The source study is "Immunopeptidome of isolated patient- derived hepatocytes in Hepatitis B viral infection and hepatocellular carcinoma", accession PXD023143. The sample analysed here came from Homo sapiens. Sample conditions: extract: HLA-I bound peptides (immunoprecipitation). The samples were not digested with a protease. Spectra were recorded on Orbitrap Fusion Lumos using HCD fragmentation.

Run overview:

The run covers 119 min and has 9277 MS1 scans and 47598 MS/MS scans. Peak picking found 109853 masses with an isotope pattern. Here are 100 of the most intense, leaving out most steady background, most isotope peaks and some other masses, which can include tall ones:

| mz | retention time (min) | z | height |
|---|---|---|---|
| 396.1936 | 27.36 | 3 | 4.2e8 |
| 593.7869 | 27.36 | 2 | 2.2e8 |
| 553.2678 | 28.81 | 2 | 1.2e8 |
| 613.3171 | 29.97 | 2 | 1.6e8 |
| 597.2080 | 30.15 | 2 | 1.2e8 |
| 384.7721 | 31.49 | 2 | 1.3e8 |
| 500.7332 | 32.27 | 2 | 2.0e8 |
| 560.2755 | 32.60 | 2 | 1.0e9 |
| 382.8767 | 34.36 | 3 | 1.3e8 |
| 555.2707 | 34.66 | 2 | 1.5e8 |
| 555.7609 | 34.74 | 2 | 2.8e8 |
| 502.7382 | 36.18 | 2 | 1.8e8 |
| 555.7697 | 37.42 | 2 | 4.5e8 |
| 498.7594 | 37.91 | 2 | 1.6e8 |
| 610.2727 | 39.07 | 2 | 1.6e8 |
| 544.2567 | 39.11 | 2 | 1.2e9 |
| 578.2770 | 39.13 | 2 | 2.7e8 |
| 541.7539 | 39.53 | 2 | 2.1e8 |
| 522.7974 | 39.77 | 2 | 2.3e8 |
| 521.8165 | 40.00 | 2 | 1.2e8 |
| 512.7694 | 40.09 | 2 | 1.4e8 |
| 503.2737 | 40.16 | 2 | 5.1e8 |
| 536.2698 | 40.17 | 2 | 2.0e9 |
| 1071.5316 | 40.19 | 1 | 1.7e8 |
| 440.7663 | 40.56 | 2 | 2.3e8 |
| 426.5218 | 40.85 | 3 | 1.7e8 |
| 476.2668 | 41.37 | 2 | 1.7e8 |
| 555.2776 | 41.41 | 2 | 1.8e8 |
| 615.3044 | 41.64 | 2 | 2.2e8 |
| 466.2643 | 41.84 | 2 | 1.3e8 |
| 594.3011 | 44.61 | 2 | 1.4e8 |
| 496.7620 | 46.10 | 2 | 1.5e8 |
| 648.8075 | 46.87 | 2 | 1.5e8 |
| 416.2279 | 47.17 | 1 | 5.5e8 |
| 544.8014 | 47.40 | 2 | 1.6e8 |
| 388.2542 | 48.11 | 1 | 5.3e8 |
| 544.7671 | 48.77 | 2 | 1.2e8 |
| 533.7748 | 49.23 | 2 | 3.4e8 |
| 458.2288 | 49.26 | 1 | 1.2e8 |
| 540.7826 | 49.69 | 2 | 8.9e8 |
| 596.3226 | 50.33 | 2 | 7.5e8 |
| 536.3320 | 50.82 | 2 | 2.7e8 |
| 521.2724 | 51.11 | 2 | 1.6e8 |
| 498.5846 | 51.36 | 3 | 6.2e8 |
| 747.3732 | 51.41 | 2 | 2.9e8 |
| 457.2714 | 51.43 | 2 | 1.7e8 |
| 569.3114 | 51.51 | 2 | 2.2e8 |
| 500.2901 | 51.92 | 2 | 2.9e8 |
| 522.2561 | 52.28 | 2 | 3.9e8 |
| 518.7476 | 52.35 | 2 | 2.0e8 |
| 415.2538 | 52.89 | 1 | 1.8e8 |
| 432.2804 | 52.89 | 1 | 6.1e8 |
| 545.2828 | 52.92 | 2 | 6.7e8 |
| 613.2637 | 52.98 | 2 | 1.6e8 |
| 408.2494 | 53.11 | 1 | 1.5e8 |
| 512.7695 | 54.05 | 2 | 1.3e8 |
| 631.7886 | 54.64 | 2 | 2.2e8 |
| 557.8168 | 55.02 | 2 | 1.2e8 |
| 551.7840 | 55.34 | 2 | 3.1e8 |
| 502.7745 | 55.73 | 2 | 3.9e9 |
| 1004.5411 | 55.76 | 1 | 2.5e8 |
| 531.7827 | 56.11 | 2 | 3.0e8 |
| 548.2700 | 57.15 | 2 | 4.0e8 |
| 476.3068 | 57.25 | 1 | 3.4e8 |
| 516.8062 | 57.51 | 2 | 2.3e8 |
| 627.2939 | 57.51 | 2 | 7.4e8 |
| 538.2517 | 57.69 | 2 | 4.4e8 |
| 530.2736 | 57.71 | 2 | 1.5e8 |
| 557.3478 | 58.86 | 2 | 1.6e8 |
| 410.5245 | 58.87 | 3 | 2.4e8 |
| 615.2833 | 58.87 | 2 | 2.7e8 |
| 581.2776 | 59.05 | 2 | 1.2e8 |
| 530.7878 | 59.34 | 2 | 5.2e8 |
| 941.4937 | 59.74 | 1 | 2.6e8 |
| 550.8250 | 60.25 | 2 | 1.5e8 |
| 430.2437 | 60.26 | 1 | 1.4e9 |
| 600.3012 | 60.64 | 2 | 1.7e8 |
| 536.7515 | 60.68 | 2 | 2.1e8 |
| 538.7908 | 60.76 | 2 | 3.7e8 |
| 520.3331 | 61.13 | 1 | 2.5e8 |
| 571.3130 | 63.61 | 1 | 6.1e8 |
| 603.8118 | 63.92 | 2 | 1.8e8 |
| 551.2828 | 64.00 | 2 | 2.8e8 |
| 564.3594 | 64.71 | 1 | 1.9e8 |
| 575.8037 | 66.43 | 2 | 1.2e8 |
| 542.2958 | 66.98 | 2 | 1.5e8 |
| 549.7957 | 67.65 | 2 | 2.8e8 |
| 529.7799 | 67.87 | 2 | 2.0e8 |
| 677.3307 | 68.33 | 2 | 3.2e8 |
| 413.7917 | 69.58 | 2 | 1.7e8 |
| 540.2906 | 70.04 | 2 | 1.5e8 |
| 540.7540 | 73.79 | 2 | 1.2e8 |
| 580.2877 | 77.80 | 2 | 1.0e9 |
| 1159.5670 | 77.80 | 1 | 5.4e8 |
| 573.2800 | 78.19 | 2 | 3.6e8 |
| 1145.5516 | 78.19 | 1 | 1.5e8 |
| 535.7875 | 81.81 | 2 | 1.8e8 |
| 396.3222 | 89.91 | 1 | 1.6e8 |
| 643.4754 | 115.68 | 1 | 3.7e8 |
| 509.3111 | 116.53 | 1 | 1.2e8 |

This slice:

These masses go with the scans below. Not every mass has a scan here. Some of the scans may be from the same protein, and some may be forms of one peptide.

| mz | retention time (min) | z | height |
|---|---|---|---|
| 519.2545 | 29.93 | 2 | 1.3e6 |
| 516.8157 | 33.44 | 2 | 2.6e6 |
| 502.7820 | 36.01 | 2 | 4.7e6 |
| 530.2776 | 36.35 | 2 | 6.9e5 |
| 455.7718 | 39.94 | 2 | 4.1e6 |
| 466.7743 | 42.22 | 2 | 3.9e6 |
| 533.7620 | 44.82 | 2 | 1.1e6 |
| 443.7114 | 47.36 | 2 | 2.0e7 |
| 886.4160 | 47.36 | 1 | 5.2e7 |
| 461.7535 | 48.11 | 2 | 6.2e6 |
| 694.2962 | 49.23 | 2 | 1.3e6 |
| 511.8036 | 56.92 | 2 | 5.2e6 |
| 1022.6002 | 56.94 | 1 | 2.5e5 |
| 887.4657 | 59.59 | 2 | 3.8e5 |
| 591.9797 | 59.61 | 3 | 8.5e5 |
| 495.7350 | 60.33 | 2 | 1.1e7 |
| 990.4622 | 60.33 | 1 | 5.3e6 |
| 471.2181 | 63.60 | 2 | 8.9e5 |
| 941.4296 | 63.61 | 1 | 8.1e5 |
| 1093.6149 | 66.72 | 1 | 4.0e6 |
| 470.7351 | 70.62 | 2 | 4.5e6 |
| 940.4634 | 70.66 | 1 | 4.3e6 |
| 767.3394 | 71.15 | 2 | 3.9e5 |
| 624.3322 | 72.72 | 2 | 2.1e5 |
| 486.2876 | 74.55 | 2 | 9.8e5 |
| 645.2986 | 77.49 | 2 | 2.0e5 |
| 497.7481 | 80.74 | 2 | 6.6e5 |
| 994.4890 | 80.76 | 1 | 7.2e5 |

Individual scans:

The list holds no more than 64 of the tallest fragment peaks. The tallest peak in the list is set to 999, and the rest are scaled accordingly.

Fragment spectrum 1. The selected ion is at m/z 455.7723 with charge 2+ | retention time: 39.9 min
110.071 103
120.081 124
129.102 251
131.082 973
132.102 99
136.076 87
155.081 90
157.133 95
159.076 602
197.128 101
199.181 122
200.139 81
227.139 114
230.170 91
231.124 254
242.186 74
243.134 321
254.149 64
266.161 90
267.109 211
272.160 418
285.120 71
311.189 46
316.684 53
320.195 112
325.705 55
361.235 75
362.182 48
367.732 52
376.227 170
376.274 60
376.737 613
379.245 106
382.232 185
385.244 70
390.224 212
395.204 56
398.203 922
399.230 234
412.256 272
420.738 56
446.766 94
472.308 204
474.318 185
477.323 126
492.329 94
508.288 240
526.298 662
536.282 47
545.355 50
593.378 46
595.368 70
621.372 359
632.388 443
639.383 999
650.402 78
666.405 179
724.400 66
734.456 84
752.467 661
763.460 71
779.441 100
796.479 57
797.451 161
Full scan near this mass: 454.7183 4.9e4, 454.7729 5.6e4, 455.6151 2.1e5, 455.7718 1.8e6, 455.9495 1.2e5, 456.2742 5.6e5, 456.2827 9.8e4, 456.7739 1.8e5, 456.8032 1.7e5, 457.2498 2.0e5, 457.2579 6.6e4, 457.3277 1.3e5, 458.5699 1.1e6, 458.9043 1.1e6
Putative peptide: SALLKHEL - 99%
Fragment ions: 132.102 (y1 +L), 398.203 (y3 +HE), 526.298 (y4 +K), 639.383 (y5 +L), 320.195 (y5++), 752.467 (y6 +L), 376.737 (y6++), 412.256 (y7++ +A), 159.076 (b2 +SA), 272.160 (b3 +L), 385.244 (b4 +L), 650.402 (b6 +KH), 325.705 (b6++), 779.441 (b7 +E), 390.224 (b7++), 243.134 (y2-H2O), 508.288 (y4-H2O), 621.372 (y5-H2O), 311.189 (y5-H2O++), 734.456 (y6-H2O), 367.732 (y6-H2O++), 254.149 (b3-H2O), 632.388 (b6-H2O), 131.082 (a2), 446.766 (prec-H2O++), 242.186 (int LK), 266.161 (int KH), 267.109 (int HE), 379.245 (int LKH), 395.204 (int KHE), 492.329 (int LLKH), 110.071 (immonium H)

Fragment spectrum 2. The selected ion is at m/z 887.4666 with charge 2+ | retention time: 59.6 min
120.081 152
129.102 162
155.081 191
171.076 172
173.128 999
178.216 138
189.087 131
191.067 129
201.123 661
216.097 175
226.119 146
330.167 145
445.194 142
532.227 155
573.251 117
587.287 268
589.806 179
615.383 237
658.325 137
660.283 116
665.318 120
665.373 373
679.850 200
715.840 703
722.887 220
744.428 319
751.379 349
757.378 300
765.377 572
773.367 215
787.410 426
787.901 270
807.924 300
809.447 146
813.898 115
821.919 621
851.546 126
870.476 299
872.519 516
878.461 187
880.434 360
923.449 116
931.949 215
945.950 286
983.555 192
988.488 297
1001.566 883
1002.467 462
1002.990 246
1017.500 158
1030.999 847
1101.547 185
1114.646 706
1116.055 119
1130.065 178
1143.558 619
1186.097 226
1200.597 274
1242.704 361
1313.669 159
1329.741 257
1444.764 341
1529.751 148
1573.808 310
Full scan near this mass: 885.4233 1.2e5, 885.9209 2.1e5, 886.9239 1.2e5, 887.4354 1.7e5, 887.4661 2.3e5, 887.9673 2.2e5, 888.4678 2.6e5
Putative peptide: SLEDSQIEKERDVIL - 99%
Fragment ions: 615.383 (y5), 744.428 (y6 +E), 872.519 (y7 +K), 1001.566 (y8 +E), 1114.646 (y9 +I), 1242.704 (y10 +Q), 1329.741 (y11 +S), 665.373 (y11++), 1444.764 (y12 +D), 722.887 (y12++), 1573.808 (y13 +E), 787.410 (y13++), 201.123 (b2 +SL), 330.167 (b3 +E), 445.194 (b4 +D), 532.227 (b5 +S), 660.283 (b6 +Q), 773.367 (b7 +I), 658.325 (b11++), 715.840 (b12++ +D), 1529.751 (b13 +V), 765.377 (b13++), 821.919 (b14++ +I), 983.555 (y8-H2O), 173.128 (a2), 878.461 (prec-H2O++), 216.097 (int SQ)

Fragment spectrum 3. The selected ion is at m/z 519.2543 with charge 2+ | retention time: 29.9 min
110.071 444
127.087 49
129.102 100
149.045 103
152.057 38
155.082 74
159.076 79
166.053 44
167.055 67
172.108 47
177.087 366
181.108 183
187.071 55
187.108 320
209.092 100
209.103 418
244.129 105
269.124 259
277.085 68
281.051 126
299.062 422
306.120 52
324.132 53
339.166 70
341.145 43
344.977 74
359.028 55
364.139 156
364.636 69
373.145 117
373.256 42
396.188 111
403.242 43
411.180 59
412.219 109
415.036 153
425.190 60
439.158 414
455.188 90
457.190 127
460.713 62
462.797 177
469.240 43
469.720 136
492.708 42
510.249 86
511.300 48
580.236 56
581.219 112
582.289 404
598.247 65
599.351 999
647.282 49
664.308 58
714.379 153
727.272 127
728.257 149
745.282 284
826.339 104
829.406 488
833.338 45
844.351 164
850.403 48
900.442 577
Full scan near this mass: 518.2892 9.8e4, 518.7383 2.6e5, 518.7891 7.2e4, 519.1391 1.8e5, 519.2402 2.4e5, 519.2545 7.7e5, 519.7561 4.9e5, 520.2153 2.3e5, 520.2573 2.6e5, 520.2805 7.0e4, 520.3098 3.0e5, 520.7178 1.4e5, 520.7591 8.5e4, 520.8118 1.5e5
Putative peptide: HADDPERVV - 99%
Fragment ions: 373.256 (y3 +RVV), 599.351 (y5 +PE), 714.379 (y6 +D), 829.406 (y7 +D), 900.442 (y8 +A), 209.103 (b2 +HA), 324.132 (b3 +D), 439.158 (b4 +D), 411.180 (b7++ +PER), 460.713 (b8++ +V), 306.120 (b3-H2O), 181.108 (a2), 510.249 (prec-H2O++), 159.076 (int AD-CO), 187.071 (int AD), 110.071 (immonium H)

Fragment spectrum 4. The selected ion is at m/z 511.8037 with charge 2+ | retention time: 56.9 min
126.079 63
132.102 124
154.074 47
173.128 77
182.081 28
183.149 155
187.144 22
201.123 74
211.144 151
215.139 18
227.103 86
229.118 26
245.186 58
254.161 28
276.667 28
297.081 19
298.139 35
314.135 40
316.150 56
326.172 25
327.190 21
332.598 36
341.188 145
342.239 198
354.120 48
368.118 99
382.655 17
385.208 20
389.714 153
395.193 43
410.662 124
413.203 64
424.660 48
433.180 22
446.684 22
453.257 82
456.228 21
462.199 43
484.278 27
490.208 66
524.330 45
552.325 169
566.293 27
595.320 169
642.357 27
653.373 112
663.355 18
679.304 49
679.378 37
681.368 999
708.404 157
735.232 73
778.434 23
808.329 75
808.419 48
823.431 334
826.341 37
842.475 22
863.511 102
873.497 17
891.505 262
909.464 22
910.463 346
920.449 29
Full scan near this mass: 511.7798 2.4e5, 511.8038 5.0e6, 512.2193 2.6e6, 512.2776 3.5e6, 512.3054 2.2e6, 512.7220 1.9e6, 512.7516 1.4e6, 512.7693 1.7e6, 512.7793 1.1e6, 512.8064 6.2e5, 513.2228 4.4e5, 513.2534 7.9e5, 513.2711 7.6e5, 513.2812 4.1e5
Putative peptide: RPAQVEPLL - 98%
Fragment ions: 132.102 (y1 +L), 245.186 (y2 +L), 342.239 (y3 +P), 254.161 (b2 +RP), 453.257 (b4 +AQ), 552.325 (b5 +V), 276.667 (b5++), 681.368 (b6 +E), 341.188 (b6++), 389.714 (b7++ +P), 891.505 (b8 +L), 663.355 (b6-H2O), 873.497 (b8-H2O), 524.330 (a5), 653.373 (a6), 863.511 (a8), 183.149 (int PL-CO), 211.144 (int PL), 227.103 (int EP), 229.118 (int VE), 326.172 (int VEP)
Apparently also in the isolation window: LSDLGRLSY, charge 2, m/z 512.28; its peaks: 182.081 (y1), 201.123 (b2), 316.150 (b3), 595.320 (y5), 642.357 (b6), 708.404 (y6), 823.431 (y7), 842.475 (b8), 910.463 (y8)

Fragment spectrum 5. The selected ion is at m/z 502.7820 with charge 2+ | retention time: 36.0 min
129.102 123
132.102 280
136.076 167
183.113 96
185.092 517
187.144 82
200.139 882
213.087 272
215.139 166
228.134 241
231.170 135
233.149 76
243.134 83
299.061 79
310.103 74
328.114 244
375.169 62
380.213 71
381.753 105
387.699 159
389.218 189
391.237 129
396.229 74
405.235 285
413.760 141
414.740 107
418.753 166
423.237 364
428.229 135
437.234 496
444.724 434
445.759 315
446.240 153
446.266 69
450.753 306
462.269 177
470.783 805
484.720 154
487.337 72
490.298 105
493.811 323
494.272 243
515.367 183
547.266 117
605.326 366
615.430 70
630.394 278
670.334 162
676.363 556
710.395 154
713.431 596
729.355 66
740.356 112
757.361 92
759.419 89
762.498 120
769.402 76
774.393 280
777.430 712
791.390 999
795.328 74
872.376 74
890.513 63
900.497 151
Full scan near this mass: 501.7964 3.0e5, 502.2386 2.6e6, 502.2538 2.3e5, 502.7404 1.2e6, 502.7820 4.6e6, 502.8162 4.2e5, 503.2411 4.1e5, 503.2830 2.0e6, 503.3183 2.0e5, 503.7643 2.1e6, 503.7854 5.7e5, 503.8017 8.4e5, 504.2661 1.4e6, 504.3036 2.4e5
Putative peptide: NLM(ox)DRKVL - 99%
Fragment ions: 132.102 (y1 +L), 231.170 (y2 +V), 515.367 (y4 +RK), 630.394 (y5 +D), 777.430 (y6 +M(ox)), 389.218 (y6++), 890.513 (y7 +L), 445.759 (y7++), 228.134 (b2 +NL), 375.169 (b3 +M(ox)), 774.393 (b6 +DRK), 387.699 (b6++), 437.234 (b7++ +V), 713.431 (y6-CH4SO), 759.419 (y6-H2O), 380.213 (y6-H2O++), 413.760 (y7-CH4SO++), 710.395 (b6-CH4SO), 757.361 (b6-NH3), 428.229 (b7-H2O++), 200.139 (a2), 470.783 (prec-CH4SO++), 494.272 (prec-NH3++), 547.266 (int M(ox)DRK)

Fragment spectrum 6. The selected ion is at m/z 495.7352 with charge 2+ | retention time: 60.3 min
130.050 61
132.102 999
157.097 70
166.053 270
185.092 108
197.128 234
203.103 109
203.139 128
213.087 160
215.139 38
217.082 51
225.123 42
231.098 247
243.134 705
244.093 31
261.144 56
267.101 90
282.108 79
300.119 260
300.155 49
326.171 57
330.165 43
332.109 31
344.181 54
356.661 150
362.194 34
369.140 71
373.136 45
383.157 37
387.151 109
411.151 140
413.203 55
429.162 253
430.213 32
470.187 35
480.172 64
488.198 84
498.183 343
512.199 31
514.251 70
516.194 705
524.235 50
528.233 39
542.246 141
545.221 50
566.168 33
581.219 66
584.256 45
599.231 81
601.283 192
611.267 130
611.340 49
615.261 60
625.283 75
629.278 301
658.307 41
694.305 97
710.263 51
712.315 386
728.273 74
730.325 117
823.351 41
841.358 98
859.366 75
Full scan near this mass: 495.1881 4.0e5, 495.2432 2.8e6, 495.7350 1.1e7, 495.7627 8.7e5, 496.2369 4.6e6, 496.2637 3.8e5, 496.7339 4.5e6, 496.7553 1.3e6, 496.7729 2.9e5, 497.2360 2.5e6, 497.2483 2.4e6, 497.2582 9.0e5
Putative peptide: SPDSEITEL - 99%
Fragment ions: 132.102 (y1 +L), 261.144 (y2 +E), 362.194 (y3 +T), 185.092 (b2 +SP), 300.119 (b3 +D), 387.151 (b4 +S), 516.194 (b5 +E), 629.278 (b6 +I), 730.325 (b7 +T), 859.366 (b8 +E), 243.134 (y2-H2O), 344.181 (y3-H2O), 282.108 (b3-H2O), 369.140 (b4-H2O), 498.183 (b5-H2O), 611.267 (b6-H2O), 712.315 (b7-H2O), 841.358 (b8-H2O), 157.097 (a2), 488.198 (a5), 601.283 (a6), 197.128 (int IT-H2O), 203.103 (int TE-CO), 213.087 (int PD), 215.139 (int IT), 217.082 (int SE), 231.098 (int TE), 330.165 (int SEI), 332.109 (int DSE), 429.162 (int PDSE), 542.246 (int PDSEI)

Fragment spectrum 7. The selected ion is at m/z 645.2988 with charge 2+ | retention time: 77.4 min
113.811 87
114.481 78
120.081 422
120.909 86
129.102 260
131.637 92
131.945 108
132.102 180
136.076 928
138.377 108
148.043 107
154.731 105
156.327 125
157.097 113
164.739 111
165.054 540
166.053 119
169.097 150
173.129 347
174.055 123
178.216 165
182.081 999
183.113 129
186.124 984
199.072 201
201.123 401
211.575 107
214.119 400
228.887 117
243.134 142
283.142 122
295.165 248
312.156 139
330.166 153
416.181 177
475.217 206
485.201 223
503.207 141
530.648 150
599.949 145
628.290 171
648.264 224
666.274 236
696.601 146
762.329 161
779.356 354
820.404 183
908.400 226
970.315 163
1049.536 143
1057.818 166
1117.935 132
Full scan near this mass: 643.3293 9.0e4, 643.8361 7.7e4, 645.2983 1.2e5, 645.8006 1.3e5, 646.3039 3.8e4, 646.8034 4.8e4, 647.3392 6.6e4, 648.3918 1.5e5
Putative peptide: NVDSSYLESLY - 99%
Fragment ions: 182.081 (y1 +Y), 295.165 (y2 +L), 214.119 (b2 +NV), 416.181 (b4 +DS), 503.207 (b5 +S), 666.274 (b6 +Y), 779.356 (b7 +L), 908.400 (b8 +E), 485.201 (b5-H2O), 648.264 (b6-H2O), 762.329 (b7-NH3), 186.124 (a2), 475.217 (a5), 173.129 (int SL-CO), 183.113 (int SL-H2O), 201.123 (int SL), 243.134 (int LE), 312.156 (int LES-H2O), 330.166 (int LES), 136.076 (immonium Y)

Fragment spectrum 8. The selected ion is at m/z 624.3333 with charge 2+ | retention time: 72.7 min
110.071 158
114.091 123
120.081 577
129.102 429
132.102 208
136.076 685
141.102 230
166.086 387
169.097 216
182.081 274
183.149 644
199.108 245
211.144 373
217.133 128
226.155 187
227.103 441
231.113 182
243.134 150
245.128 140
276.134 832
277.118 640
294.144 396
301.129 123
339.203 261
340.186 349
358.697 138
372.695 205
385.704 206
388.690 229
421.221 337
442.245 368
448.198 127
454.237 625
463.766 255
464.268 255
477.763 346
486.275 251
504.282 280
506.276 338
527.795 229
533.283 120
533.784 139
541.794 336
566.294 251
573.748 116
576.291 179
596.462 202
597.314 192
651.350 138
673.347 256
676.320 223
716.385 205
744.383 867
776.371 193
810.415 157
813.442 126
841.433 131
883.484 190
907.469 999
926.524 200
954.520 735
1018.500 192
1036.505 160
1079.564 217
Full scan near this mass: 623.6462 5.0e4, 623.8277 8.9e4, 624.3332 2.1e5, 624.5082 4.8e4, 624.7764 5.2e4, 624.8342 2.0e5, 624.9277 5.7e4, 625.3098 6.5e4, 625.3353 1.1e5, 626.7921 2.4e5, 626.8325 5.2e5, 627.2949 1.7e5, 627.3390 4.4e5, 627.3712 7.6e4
Putative peptide: APKYHFPIQF - 99%
Fragment ions: 166.086 (y1 +F), 294.144 (y2 +Q), 504.282 (y4 +PI), 651.350 (y5 +F), 1079.564 (y8 +KYH), 169.097 (b2 +AP), 597.314 (b5 +KYH), 744.383 (b6 +F), 372.695 (b6++), 841.433 (b7 +P), 421.221 (b7++), 954.520 (b8 +I), 477.763 (b8++), 541.794 (b9++ +Q), 276.134 (y2-H2O), 277.118 (y2-NH3), 442.245 (b4-H2O), 533.283 (b9-NH3++), 141.102 (a2), 716.385 (a6), 813.442 (a7), 926.524 (a8), 339.203 (int PIQ), 448.198 (int YHF), 576.291 (int KYHF), 673.347 (int PKYHF), 110.071 (immonium H), 120.081 (immonium F), 136.076 (immonium Y), 533.784 (b9-NH3++ 13C)
Apparently also in the isolation window: LPEPPFPHAEL, charge 2, m/z 623.83; its peaks: 132.102 (y1), 211.144 (b2), 340.186 (b3), 566.294 (y5), 810.415 (y7), 907.469 (y8), 1036.505 (y9)

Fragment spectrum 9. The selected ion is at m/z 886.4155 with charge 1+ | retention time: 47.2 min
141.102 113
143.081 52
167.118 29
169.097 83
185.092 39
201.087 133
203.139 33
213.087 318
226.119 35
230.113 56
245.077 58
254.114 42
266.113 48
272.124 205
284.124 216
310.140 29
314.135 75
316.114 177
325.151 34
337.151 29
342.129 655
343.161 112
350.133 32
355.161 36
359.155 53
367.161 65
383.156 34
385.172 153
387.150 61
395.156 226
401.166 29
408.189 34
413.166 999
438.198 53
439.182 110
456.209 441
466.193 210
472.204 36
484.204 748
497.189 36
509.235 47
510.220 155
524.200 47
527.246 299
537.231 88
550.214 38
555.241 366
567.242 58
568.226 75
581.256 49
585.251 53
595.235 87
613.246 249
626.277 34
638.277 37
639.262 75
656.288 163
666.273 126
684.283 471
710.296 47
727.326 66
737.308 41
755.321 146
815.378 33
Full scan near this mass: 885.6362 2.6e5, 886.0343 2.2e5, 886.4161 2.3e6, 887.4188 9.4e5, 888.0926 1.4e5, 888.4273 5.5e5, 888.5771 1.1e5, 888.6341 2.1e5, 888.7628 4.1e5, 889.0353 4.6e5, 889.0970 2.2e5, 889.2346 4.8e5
Putative peptide: APDEAAEAL - 99%
Fragment ions: 203.139 (y2 +AL), 815.378 (y8), 169.097 (b2 +AP), 284.124 (b3 +D), 413.166 (b4 +E), 484.204 (b5 +A), 555.241 (b6 +A), 684.283 (b7 +E), 755.321 (b8 +A), 395.156 (b4-H2O), 466.193 (b5-H2O), 537.231 (b6-H2O), 666.273 (b7-H2O), 737.308 (b8-H2O), 141.102 (a2), 385.172 (a4), 456.209 (a5), 527.246 (a6), 656.288 (a7), 727.326 (a8), 143.081 (int AA), 185.092 (int PD-CO), 201.087 (int EA), 213.087 (int PD), 245.077 (int DE), 254.114 (int EAA-H2O), 272.124 (int EAA), 316.114 (int DEA), 342.129 (int PDE), 343.161 (int AAEA), 387.150 (int DEAA), 401.166 (int EAAE), 613.246 (int PDEAAE)

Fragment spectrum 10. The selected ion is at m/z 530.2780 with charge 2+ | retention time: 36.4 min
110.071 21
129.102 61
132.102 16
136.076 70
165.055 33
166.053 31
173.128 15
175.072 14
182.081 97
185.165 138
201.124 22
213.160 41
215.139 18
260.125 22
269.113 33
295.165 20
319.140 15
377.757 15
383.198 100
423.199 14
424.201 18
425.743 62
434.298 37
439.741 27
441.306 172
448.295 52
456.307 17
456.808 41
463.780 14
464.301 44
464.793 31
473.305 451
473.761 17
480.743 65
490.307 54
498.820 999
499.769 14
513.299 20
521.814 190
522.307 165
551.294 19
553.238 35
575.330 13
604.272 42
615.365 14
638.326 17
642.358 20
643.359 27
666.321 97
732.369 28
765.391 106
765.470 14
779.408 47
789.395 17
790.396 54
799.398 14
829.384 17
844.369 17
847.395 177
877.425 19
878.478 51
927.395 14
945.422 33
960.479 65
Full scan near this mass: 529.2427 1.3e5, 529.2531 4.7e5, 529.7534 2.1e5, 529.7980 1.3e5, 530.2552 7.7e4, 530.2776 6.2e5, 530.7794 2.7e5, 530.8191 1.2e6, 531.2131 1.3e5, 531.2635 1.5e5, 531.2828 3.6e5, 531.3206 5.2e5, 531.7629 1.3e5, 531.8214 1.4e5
Putative peptide: VLDKHGDIY - 99%
Fragment ions: 182.081 (y1 +Y), 295.165 (y2 +I), 604.272 (y5 +HGD), 732.369 (y6 +K), 847.395 (y7 +D), 424.201 (y7++), 960.479 (y8 +L), 480.743 (y8++), 213.160 (b2 +VL), 765.391 (b7), 383.198 (b7++), 878.478 (b8 +I), 439.741 (b8++), 829.384 (y7-H2O), 575.330 (b5-H2O), 185.165 (a2), 423.199 (int HGDI), 110.071 (immonium H), 136.076 (immonium Y)

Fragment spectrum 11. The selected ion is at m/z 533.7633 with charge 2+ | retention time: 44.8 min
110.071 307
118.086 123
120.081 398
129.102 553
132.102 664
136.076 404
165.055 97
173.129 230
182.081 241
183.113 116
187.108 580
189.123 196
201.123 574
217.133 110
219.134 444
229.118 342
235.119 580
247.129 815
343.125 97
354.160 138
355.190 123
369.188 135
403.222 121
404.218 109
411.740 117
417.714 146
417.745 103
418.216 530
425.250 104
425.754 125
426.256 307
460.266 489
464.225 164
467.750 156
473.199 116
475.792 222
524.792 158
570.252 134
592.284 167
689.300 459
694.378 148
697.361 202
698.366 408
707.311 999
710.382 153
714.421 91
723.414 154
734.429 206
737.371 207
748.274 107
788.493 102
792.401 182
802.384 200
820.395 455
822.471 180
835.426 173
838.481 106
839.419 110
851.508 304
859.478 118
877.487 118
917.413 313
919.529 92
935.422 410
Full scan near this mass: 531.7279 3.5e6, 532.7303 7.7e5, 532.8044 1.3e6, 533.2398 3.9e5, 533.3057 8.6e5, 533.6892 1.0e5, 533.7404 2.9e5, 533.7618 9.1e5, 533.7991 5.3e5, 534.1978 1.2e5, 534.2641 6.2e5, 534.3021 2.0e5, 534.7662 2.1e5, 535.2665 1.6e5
Putative peptide: HPTQQDIDL - 98%
Fragment ions: 132.102 (y1 +L), 247.129 (y2 +D), 235.119 (b2 +HP), 464.225 (b4 +TQ), 592.284 (b5 +Q), 707.311 (b6 +D), 354.160 (b6++), 820.395 (b7 +I), 935.422 (b8 +D), 229.118 (y2-H2O), 689.300 (b6-H2O), 802.384 (b7-H2O), 917.413 (b8-H2O), 792.401 (a7), 473.199 (int TQQD), 570.252 (int PTQQD), 110.071 (immonium H)

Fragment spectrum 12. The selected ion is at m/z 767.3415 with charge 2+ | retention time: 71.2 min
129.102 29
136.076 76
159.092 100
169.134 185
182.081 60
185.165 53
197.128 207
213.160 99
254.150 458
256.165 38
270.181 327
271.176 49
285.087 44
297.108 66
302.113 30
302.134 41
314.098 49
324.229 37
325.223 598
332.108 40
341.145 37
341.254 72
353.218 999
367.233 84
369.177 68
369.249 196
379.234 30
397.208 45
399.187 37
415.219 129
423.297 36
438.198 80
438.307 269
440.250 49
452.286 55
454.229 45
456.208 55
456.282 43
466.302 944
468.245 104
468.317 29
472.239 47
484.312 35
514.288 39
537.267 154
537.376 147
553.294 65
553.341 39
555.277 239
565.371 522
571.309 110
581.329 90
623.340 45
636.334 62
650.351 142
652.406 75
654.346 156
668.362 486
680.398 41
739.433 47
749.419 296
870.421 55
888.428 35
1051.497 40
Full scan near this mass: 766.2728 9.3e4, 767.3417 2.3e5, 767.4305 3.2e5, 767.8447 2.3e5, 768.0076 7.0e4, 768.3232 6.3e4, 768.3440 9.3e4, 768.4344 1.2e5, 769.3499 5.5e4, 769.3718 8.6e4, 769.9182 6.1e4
Putative peptide: DSELEKSVYWDY - 90%
Fragment ions: 182.081 (y1 +Y), 297.108 (y2 +D), 332.108 (b3 +DSE), 888.428 (b8), 1051.497 (b9 +Y), 314.098 (b3-H2O), 870.421 (b8-H2O), 136.076 (immonium Y), 159.092 (immonium W)

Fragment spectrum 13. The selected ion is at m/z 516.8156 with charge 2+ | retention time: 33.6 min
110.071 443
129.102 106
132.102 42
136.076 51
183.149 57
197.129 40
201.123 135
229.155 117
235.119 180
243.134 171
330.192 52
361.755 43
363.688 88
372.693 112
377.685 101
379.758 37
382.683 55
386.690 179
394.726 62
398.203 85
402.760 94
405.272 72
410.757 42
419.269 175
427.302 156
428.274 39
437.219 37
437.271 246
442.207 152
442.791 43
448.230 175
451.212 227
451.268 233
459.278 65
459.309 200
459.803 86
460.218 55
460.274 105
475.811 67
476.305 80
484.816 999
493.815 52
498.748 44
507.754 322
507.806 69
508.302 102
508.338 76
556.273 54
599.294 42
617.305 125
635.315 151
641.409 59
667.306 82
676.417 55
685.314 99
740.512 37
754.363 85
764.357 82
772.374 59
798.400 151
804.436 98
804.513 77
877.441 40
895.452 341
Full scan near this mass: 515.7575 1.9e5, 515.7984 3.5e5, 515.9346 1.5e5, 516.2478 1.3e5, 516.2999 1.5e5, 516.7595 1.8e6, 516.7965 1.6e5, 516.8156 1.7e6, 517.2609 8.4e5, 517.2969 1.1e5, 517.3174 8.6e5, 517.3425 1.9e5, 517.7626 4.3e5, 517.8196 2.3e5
Putative peptide: DLKRKM(ox)IL - 90%
Fragment ions: 132.102 (y1 +L), 676.417 (y5), 804.513 (y6 +K), 402.760 (y6++), 641.409 (b5), 394.726 (b6++ +M(ox)), 451.268 (b7++ +I), 740.512 (y6-CH4SO), 201.123 (a2), 484.816 (prec-CH4SO++), 507.806 (prec-H2O++), 508.302 (prec-NH3++)
Apparently also in the isolation window: HPLEGTHEL, charge 2, m/z 516.76; its peaks: 235.119 (b2), 398.203 (y3), 556.273 (y5), 635.315 (b6), 685.314 (y6), 772.374 (b7), 798.400 (y7), 895.452 (y8)

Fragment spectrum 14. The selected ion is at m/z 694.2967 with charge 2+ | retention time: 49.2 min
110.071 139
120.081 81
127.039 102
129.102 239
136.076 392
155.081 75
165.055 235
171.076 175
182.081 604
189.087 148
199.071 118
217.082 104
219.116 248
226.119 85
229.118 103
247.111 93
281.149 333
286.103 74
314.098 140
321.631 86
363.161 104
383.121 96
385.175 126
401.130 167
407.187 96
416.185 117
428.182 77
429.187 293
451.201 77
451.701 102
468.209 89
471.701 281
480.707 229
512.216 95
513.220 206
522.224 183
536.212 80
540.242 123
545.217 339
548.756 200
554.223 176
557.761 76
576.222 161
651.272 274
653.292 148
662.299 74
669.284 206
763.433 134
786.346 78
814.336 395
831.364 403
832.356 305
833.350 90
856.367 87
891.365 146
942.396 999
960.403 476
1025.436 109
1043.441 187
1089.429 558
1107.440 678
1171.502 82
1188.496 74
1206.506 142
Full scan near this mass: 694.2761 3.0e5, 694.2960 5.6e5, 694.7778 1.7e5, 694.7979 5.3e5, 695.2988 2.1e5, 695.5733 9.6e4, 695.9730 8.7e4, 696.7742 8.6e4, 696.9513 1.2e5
Putative peptide: ESDSIHYQM(ox)VY - 99%
Fragment ions: 182.081 (y1 +Y), 281.149 (y2 +V), 428.182 (y3 +M(ox)), 856.367 (y6 +HYQ), 1171.502 (y9 +DSI), 217.082 (b2 +ES), 669.284 (b6), 832.356 (b7 +Y), 960.403 (b8 +Q), 480.707 (b8++), 1107.440 (b9 +M(ox)), 554.223 (b9++), 1206.506 (b10 +V), 199.071 (b2-H2O), 314.098 (b3-H2O), 401.130 (b4-H2O), 651.272 (b6-H2O), 814.336 (b7-H2O), 942.396 (b8-H2O), 471.701 (b8-H2O++), 1043.441 (b9-CH4SO), 1089.429 (b9-H2O), 545.217 (b9-H2O++), 1188.496 (b10-H2O), 189.087 (a2), 662.299 (prec-CH4SO++), 219.116 (int M(ox)V-CO), 247.111 (int M(ox)V), 429.187 (int HYQ), 576.222 (int HYQM(ox)), 110.071 (immonium H), 136.076 (immonium Y)

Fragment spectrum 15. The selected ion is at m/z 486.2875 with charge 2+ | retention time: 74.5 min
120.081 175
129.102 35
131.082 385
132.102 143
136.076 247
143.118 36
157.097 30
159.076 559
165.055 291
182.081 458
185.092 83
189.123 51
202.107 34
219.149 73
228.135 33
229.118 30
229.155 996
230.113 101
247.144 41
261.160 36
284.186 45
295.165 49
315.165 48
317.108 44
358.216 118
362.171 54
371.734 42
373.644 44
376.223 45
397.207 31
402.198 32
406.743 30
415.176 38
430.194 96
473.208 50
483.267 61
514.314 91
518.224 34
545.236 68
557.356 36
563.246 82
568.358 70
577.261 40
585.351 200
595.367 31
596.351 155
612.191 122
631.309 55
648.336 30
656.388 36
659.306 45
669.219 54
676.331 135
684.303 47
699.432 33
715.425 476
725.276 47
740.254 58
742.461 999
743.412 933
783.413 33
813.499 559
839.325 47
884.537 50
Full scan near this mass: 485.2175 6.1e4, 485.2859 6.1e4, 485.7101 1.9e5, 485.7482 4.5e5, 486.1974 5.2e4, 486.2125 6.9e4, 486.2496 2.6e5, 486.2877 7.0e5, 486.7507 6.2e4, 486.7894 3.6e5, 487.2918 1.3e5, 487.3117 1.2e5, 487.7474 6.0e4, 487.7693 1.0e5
Putative peptide: SAAPRLFPL - 99%
Fragment ions: 132.102 (y1 +L), 229.155 (y2 +P), 376.223 (y3 +F), 742.461 (y6 +PRL), 371.734 (y6++), 813.499 (y7 +A), 884.537 (y8 +A), 159.076 (b2 +SA), 230.113 (b3 +A), 483.267 (b5 +PR), 596.351 (b6 +L), 743.412 (b7 +F), 131.082 (a2), 568.358 (a6), 715.425 (a7), 261.160 (int LF), 514.314 (int PRLF), 120.081 (immonium F)

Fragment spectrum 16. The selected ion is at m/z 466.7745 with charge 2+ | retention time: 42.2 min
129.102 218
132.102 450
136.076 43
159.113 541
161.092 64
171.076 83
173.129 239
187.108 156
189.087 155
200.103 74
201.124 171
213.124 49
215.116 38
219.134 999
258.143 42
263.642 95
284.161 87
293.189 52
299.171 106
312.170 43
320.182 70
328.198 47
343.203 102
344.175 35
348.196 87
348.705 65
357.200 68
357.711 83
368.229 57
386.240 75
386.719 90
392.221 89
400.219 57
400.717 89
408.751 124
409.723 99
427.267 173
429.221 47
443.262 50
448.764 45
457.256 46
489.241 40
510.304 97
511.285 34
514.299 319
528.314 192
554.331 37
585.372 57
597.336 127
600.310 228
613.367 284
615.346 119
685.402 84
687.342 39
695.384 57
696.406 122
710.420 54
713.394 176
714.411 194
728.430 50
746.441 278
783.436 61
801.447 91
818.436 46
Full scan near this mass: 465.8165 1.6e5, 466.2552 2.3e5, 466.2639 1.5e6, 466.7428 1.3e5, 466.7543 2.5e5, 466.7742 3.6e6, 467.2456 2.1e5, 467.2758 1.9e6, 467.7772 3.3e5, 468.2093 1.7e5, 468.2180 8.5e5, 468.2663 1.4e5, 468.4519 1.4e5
Putative peptide: SVKAQVTSL - 99%
Fragment ions: 132.102 (y1 +L), 219.134 (y2 +S), 320.182 (y3 +T), 746.441 (y7), 187.108 (b2 +SV), 386.240 (b4 +KA), 514.299 (b5 +Q), 613.367 (b6 +V), 714.411 (b7 +T), 357.711 (b7++), 801.447 (b8 +S), 201.124 (y2-H2O), 728.430 (y7-H2O), 368.229 (b4-H2O), 696.406 (b7-H2O), 348.705 (b7-H2O++), 783.436 (b8-H2O), 392.221 (b8-H2O++), 159.113 (a2), 585.372 (a6), 161.092 (int TS-CO), 171.076 (int TS-H2O), 189.087 (int TS), 200.103 (int AQ), 299.171 (int AQV), 328.198 (int KAQ), 400.219 (int AQVT), 427.267 (int VKAQ)

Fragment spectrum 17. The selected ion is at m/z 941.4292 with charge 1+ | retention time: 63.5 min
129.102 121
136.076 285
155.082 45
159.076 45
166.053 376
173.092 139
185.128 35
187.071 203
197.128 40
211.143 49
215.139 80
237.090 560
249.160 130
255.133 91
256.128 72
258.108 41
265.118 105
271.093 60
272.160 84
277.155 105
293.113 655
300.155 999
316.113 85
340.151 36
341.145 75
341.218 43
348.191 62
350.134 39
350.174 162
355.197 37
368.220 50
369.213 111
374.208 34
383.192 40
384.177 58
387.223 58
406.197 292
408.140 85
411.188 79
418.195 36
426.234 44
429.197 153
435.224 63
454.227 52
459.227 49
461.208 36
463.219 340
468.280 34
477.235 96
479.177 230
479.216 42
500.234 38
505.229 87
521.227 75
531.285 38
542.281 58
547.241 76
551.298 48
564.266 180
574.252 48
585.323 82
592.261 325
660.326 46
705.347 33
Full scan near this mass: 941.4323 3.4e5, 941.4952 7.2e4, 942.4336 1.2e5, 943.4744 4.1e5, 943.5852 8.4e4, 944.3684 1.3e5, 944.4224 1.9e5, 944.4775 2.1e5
Putative peptide: DALYEIAM(ox) - 99%
Fragment ions: 166.053 (y1 +M(ox)), 237.090 (y2 +A), 350.174 (y3 +I), 479.216 (y4 +E), 187.071 (b2 +DA), 300.155 (b3 +L), 463.219 (b4 +Y), 592.261 (b5 +E), 705.347 (b6 +I), 173.092 (y2-CH4SO), 461.208 (y4-H2O), 574.252 (b5-H2O), 159.076 (a2), 272.160 (a3), 435.224 (a4), 564.266 (a5), 185.128 (int AL), 249.160 (int LY-CO), 265.118 (int YE-CO), 277.155 (int LY), 293.113 (int YE), 348.191 (int ALY), 406.197 (int LYE), 477.235 (int ALYE), 136.076 (immonium Y)

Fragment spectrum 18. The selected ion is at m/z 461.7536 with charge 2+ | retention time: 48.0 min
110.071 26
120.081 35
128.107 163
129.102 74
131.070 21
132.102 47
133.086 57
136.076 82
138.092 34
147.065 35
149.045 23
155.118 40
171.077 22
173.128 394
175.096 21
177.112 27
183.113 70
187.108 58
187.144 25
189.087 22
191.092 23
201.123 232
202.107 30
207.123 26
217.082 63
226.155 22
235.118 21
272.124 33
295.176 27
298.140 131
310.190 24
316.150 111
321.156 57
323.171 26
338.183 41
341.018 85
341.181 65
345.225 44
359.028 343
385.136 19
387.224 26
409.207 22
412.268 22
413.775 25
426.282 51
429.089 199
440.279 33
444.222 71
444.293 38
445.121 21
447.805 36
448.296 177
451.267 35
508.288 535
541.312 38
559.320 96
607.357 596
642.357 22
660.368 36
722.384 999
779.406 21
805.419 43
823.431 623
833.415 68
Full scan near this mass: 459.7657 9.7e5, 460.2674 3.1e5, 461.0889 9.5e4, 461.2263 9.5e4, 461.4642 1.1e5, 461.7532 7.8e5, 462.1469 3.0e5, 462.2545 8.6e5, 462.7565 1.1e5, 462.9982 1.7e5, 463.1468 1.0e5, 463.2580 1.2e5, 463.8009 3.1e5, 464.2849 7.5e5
Putative peptide: VTDVGIRY - 99%
Fragment ions: 338.183 (y2 +RY), 451.267 (y3 +I), 508.288 (y4 +G), 607.357 (y5 +V), 722.384 (y6 +D), 823.431 (y7 +T), 201.123 (b2 +VT), 316.150 (b3 +D), 321.156 (y2-NH3), 805.419 (y7-H2O), 183.113 (b2-H2O), 298.140 (b3-H2O), 173.128 (a2), 189.087 (int TD-CO), 217.082 (int TD), 272.124 (int DVG), 426.282 (int VGIR), 136.076 (immonium Y)

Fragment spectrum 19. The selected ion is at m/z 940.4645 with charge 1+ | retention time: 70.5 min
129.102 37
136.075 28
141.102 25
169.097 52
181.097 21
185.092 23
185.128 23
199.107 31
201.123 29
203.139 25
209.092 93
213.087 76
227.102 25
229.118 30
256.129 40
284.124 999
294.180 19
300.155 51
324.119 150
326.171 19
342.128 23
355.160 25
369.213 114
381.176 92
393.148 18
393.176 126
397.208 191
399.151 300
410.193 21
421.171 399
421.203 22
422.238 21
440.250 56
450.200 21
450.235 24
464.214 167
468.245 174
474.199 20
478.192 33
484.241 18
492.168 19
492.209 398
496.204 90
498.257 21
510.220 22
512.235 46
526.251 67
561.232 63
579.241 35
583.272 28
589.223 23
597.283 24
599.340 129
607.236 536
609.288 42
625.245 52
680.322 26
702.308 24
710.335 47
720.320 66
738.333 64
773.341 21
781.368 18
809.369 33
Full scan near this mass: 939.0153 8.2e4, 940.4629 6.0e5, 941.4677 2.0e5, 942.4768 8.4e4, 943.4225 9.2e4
Putative peptide: EPDPADLAL - 99%
Fragment ions: 203.139 (y2 +AL), 599.340 (y6), 227.102 (b2 +EP), 342.128 (b3 +D), 510.220 (b5 +PA), 625.245 (b6 +D), 738.333 (b7 +L), 809.369 (b8 +A), 185.128 (y2-H2O), 421.171 (b4-H2O), 492.209 (b5-H2O), 607.236 (b6-H2O), 720.320 (b7-H2O), 199.107 (a2), 710.335 (a7), 781.368 (a8), 284.124 (int DPA), 300.155 (int ADL), 381.176 (int PDPA), 397.208 (int PADL), 399.151 (int DPAD), 468.245 (int PADLA), 496.204 (int PDPAD), 609.288 (int PDPADL)

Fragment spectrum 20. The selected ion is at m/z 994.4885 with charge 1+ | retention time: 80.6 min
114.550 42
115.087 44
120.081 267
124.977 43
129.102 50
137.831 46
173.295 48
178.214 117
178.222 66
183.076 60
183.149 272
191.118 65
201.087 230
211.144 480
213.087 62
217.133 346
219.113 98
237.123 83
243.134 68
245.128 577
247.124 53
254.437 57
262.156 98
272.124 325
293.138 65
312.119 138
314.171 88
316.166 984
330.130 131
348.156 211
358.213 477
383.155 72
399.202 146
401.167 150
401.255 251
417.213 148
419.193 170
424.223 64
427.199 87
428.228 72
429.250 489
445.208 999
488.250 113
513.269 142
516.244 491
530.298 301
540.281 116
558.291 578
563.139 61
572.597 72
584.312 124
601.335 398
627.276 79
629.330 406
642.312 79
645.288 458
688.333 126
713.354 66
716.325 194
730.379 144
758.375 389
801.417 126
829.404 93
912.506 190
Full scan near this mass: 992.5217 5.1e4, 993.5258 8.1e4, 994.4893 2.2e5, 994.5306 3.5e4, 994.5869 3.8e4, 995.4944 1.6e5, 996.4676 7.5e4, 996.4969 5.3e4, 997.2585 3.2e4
Putative peptide: LPFAEAEAF - 99%
Fragment ions: 237.123 (y2 +AF), 211.144 (b2 +LP), 358.213 (b3 +F), 429.250 (b4 +A), 558.291 (b5 +E), 629.330 (b6 +A), 758.375 (b7 +E), 829.404 (b8 +A), 219.113 (y2-H2O), 348.156 (y3-H2O), 419.193 (y4-H2O), 540.281 (b5-H2O), 183.149 (a2), 401.255 (a4), 530.298 (a5), 601.335 (a6), 730.379 (a7), 801.417 (a8), 272.124 (int AEA), 312.119 (int EAE-H2O), 316.166 (int PFA), 330.130 (int EAE), 401.167 (int AEAE), 445.208 (int PFAE), 516.244 (int PFAEA), 645.288 (int PFAEAE), 120.081 (immonium F)

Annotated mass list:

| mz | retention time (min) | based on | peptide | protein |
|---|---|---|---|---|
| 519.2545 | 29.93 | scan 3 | HADDPERVV | DOHH |
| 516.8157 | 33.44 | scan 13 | DLKRKM(ox)IL | MCM2 |
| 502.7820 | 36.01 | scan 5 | NLM(ox)DRKVL | ZC3HAV1 |
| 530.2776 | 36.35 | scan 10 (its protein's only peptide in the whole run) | VLDKHGDIY | RYR1 (rests on one peptide) |
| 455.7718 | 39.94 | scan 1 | SALLKHEL | DOHH |
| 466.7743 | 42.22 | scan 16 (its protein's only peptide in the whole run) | SVKAQVTSL | IKBKG (rests on one peptide) |
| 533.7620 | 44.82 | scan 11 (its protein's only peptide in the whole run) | HPTQQDIDL | DGAT2 (rests on one peptide) |
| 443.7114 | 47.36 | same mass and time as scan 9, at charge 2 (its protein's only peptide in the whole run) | APDEAAEAL | EFHD2 (rests on one peptide) |
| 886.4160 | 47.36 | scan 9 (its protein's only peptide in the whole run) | APDEAAEAL | EFHD2 (rests on one peptide) |
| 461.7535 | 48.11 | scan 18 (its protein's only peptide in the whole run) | VTDVGIRY | FBXL7 (rests on one peptide) |
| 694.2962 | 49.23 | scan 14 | ESDSIHYQM(ox)VY | EMC1 |
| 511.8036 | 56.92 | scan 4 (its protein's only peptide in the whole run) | RPAQVEPLL | NAPRT (rests on one peptide) |
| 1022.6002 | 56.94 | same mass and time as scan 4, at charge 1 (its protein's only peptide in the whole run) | RPAQVEPLL | NAPRT (rests on one peptide) |
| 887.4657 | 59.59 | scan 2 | SLEDSQIEKERDVIL | UQCRC1 |
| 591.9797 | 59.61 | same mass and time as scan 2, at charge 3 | SLEDSQIEKERDVIL | UQCRC1 |
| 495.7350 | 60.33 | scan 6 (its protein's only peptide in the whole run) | SPDSEITEL | CTPS1 (rests on one peptide) |
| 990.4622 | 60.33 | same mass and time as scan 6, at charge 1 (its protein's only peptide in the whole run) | SPDSEITEL | CTPS1 (rests on one peptide) |
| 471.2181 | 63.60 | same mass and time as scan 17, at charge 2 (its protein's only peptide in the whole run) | DALYEIAM(ox) | JRKL (rests on one peptide) |
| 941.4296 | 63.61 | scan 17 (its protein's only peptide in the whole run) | DALYEIAM(ox) | JRKL (rests on one peptide) |
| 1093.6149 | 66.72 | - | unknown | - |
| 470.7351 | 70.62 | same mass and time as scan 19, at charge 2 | EPDPADLAL | DBP (or a close relative) |
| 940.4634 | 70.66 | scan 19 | EPDPADLAL | DBP (or a close relative) |
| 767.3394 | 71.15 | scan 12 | DSELEKSVYWDY | SGSM2 |
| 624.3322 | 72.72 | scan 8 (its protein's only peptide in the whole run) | APKYHFPIQF | AADAC (rests on one peptide) |
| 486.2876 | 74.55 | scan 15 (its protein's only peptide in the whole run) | SAAPRLFPL | EFNA1 (rests on one peptide) |
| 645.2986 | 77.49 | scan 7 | NVDSSYLESLY | ZC3HAV1 |
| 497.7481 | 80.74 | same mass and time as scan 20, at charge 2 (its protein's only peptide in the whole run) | LPFAEAEAF | MAP7D1 (rests on one peptide) |
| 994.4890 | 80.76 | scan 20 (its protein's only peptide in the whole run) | LPFAEAEAF | MAP7D1 (rests on one peptide) |

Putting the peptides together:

- Scans 1 and 3: 2 peptides of Deoxyhypusine hydroxylase (DOHH, Q9BU89). These scans cover residues 51-58 and 261-269 of its 302 residues.
- Scans 5 and 7: 2 peptides of Zinc finger CCCH-type antiviral protein 1 (ZC3HAV1, Q7Z2W4). These scans cover residues 192-199 and 632-642 of its 902 residues.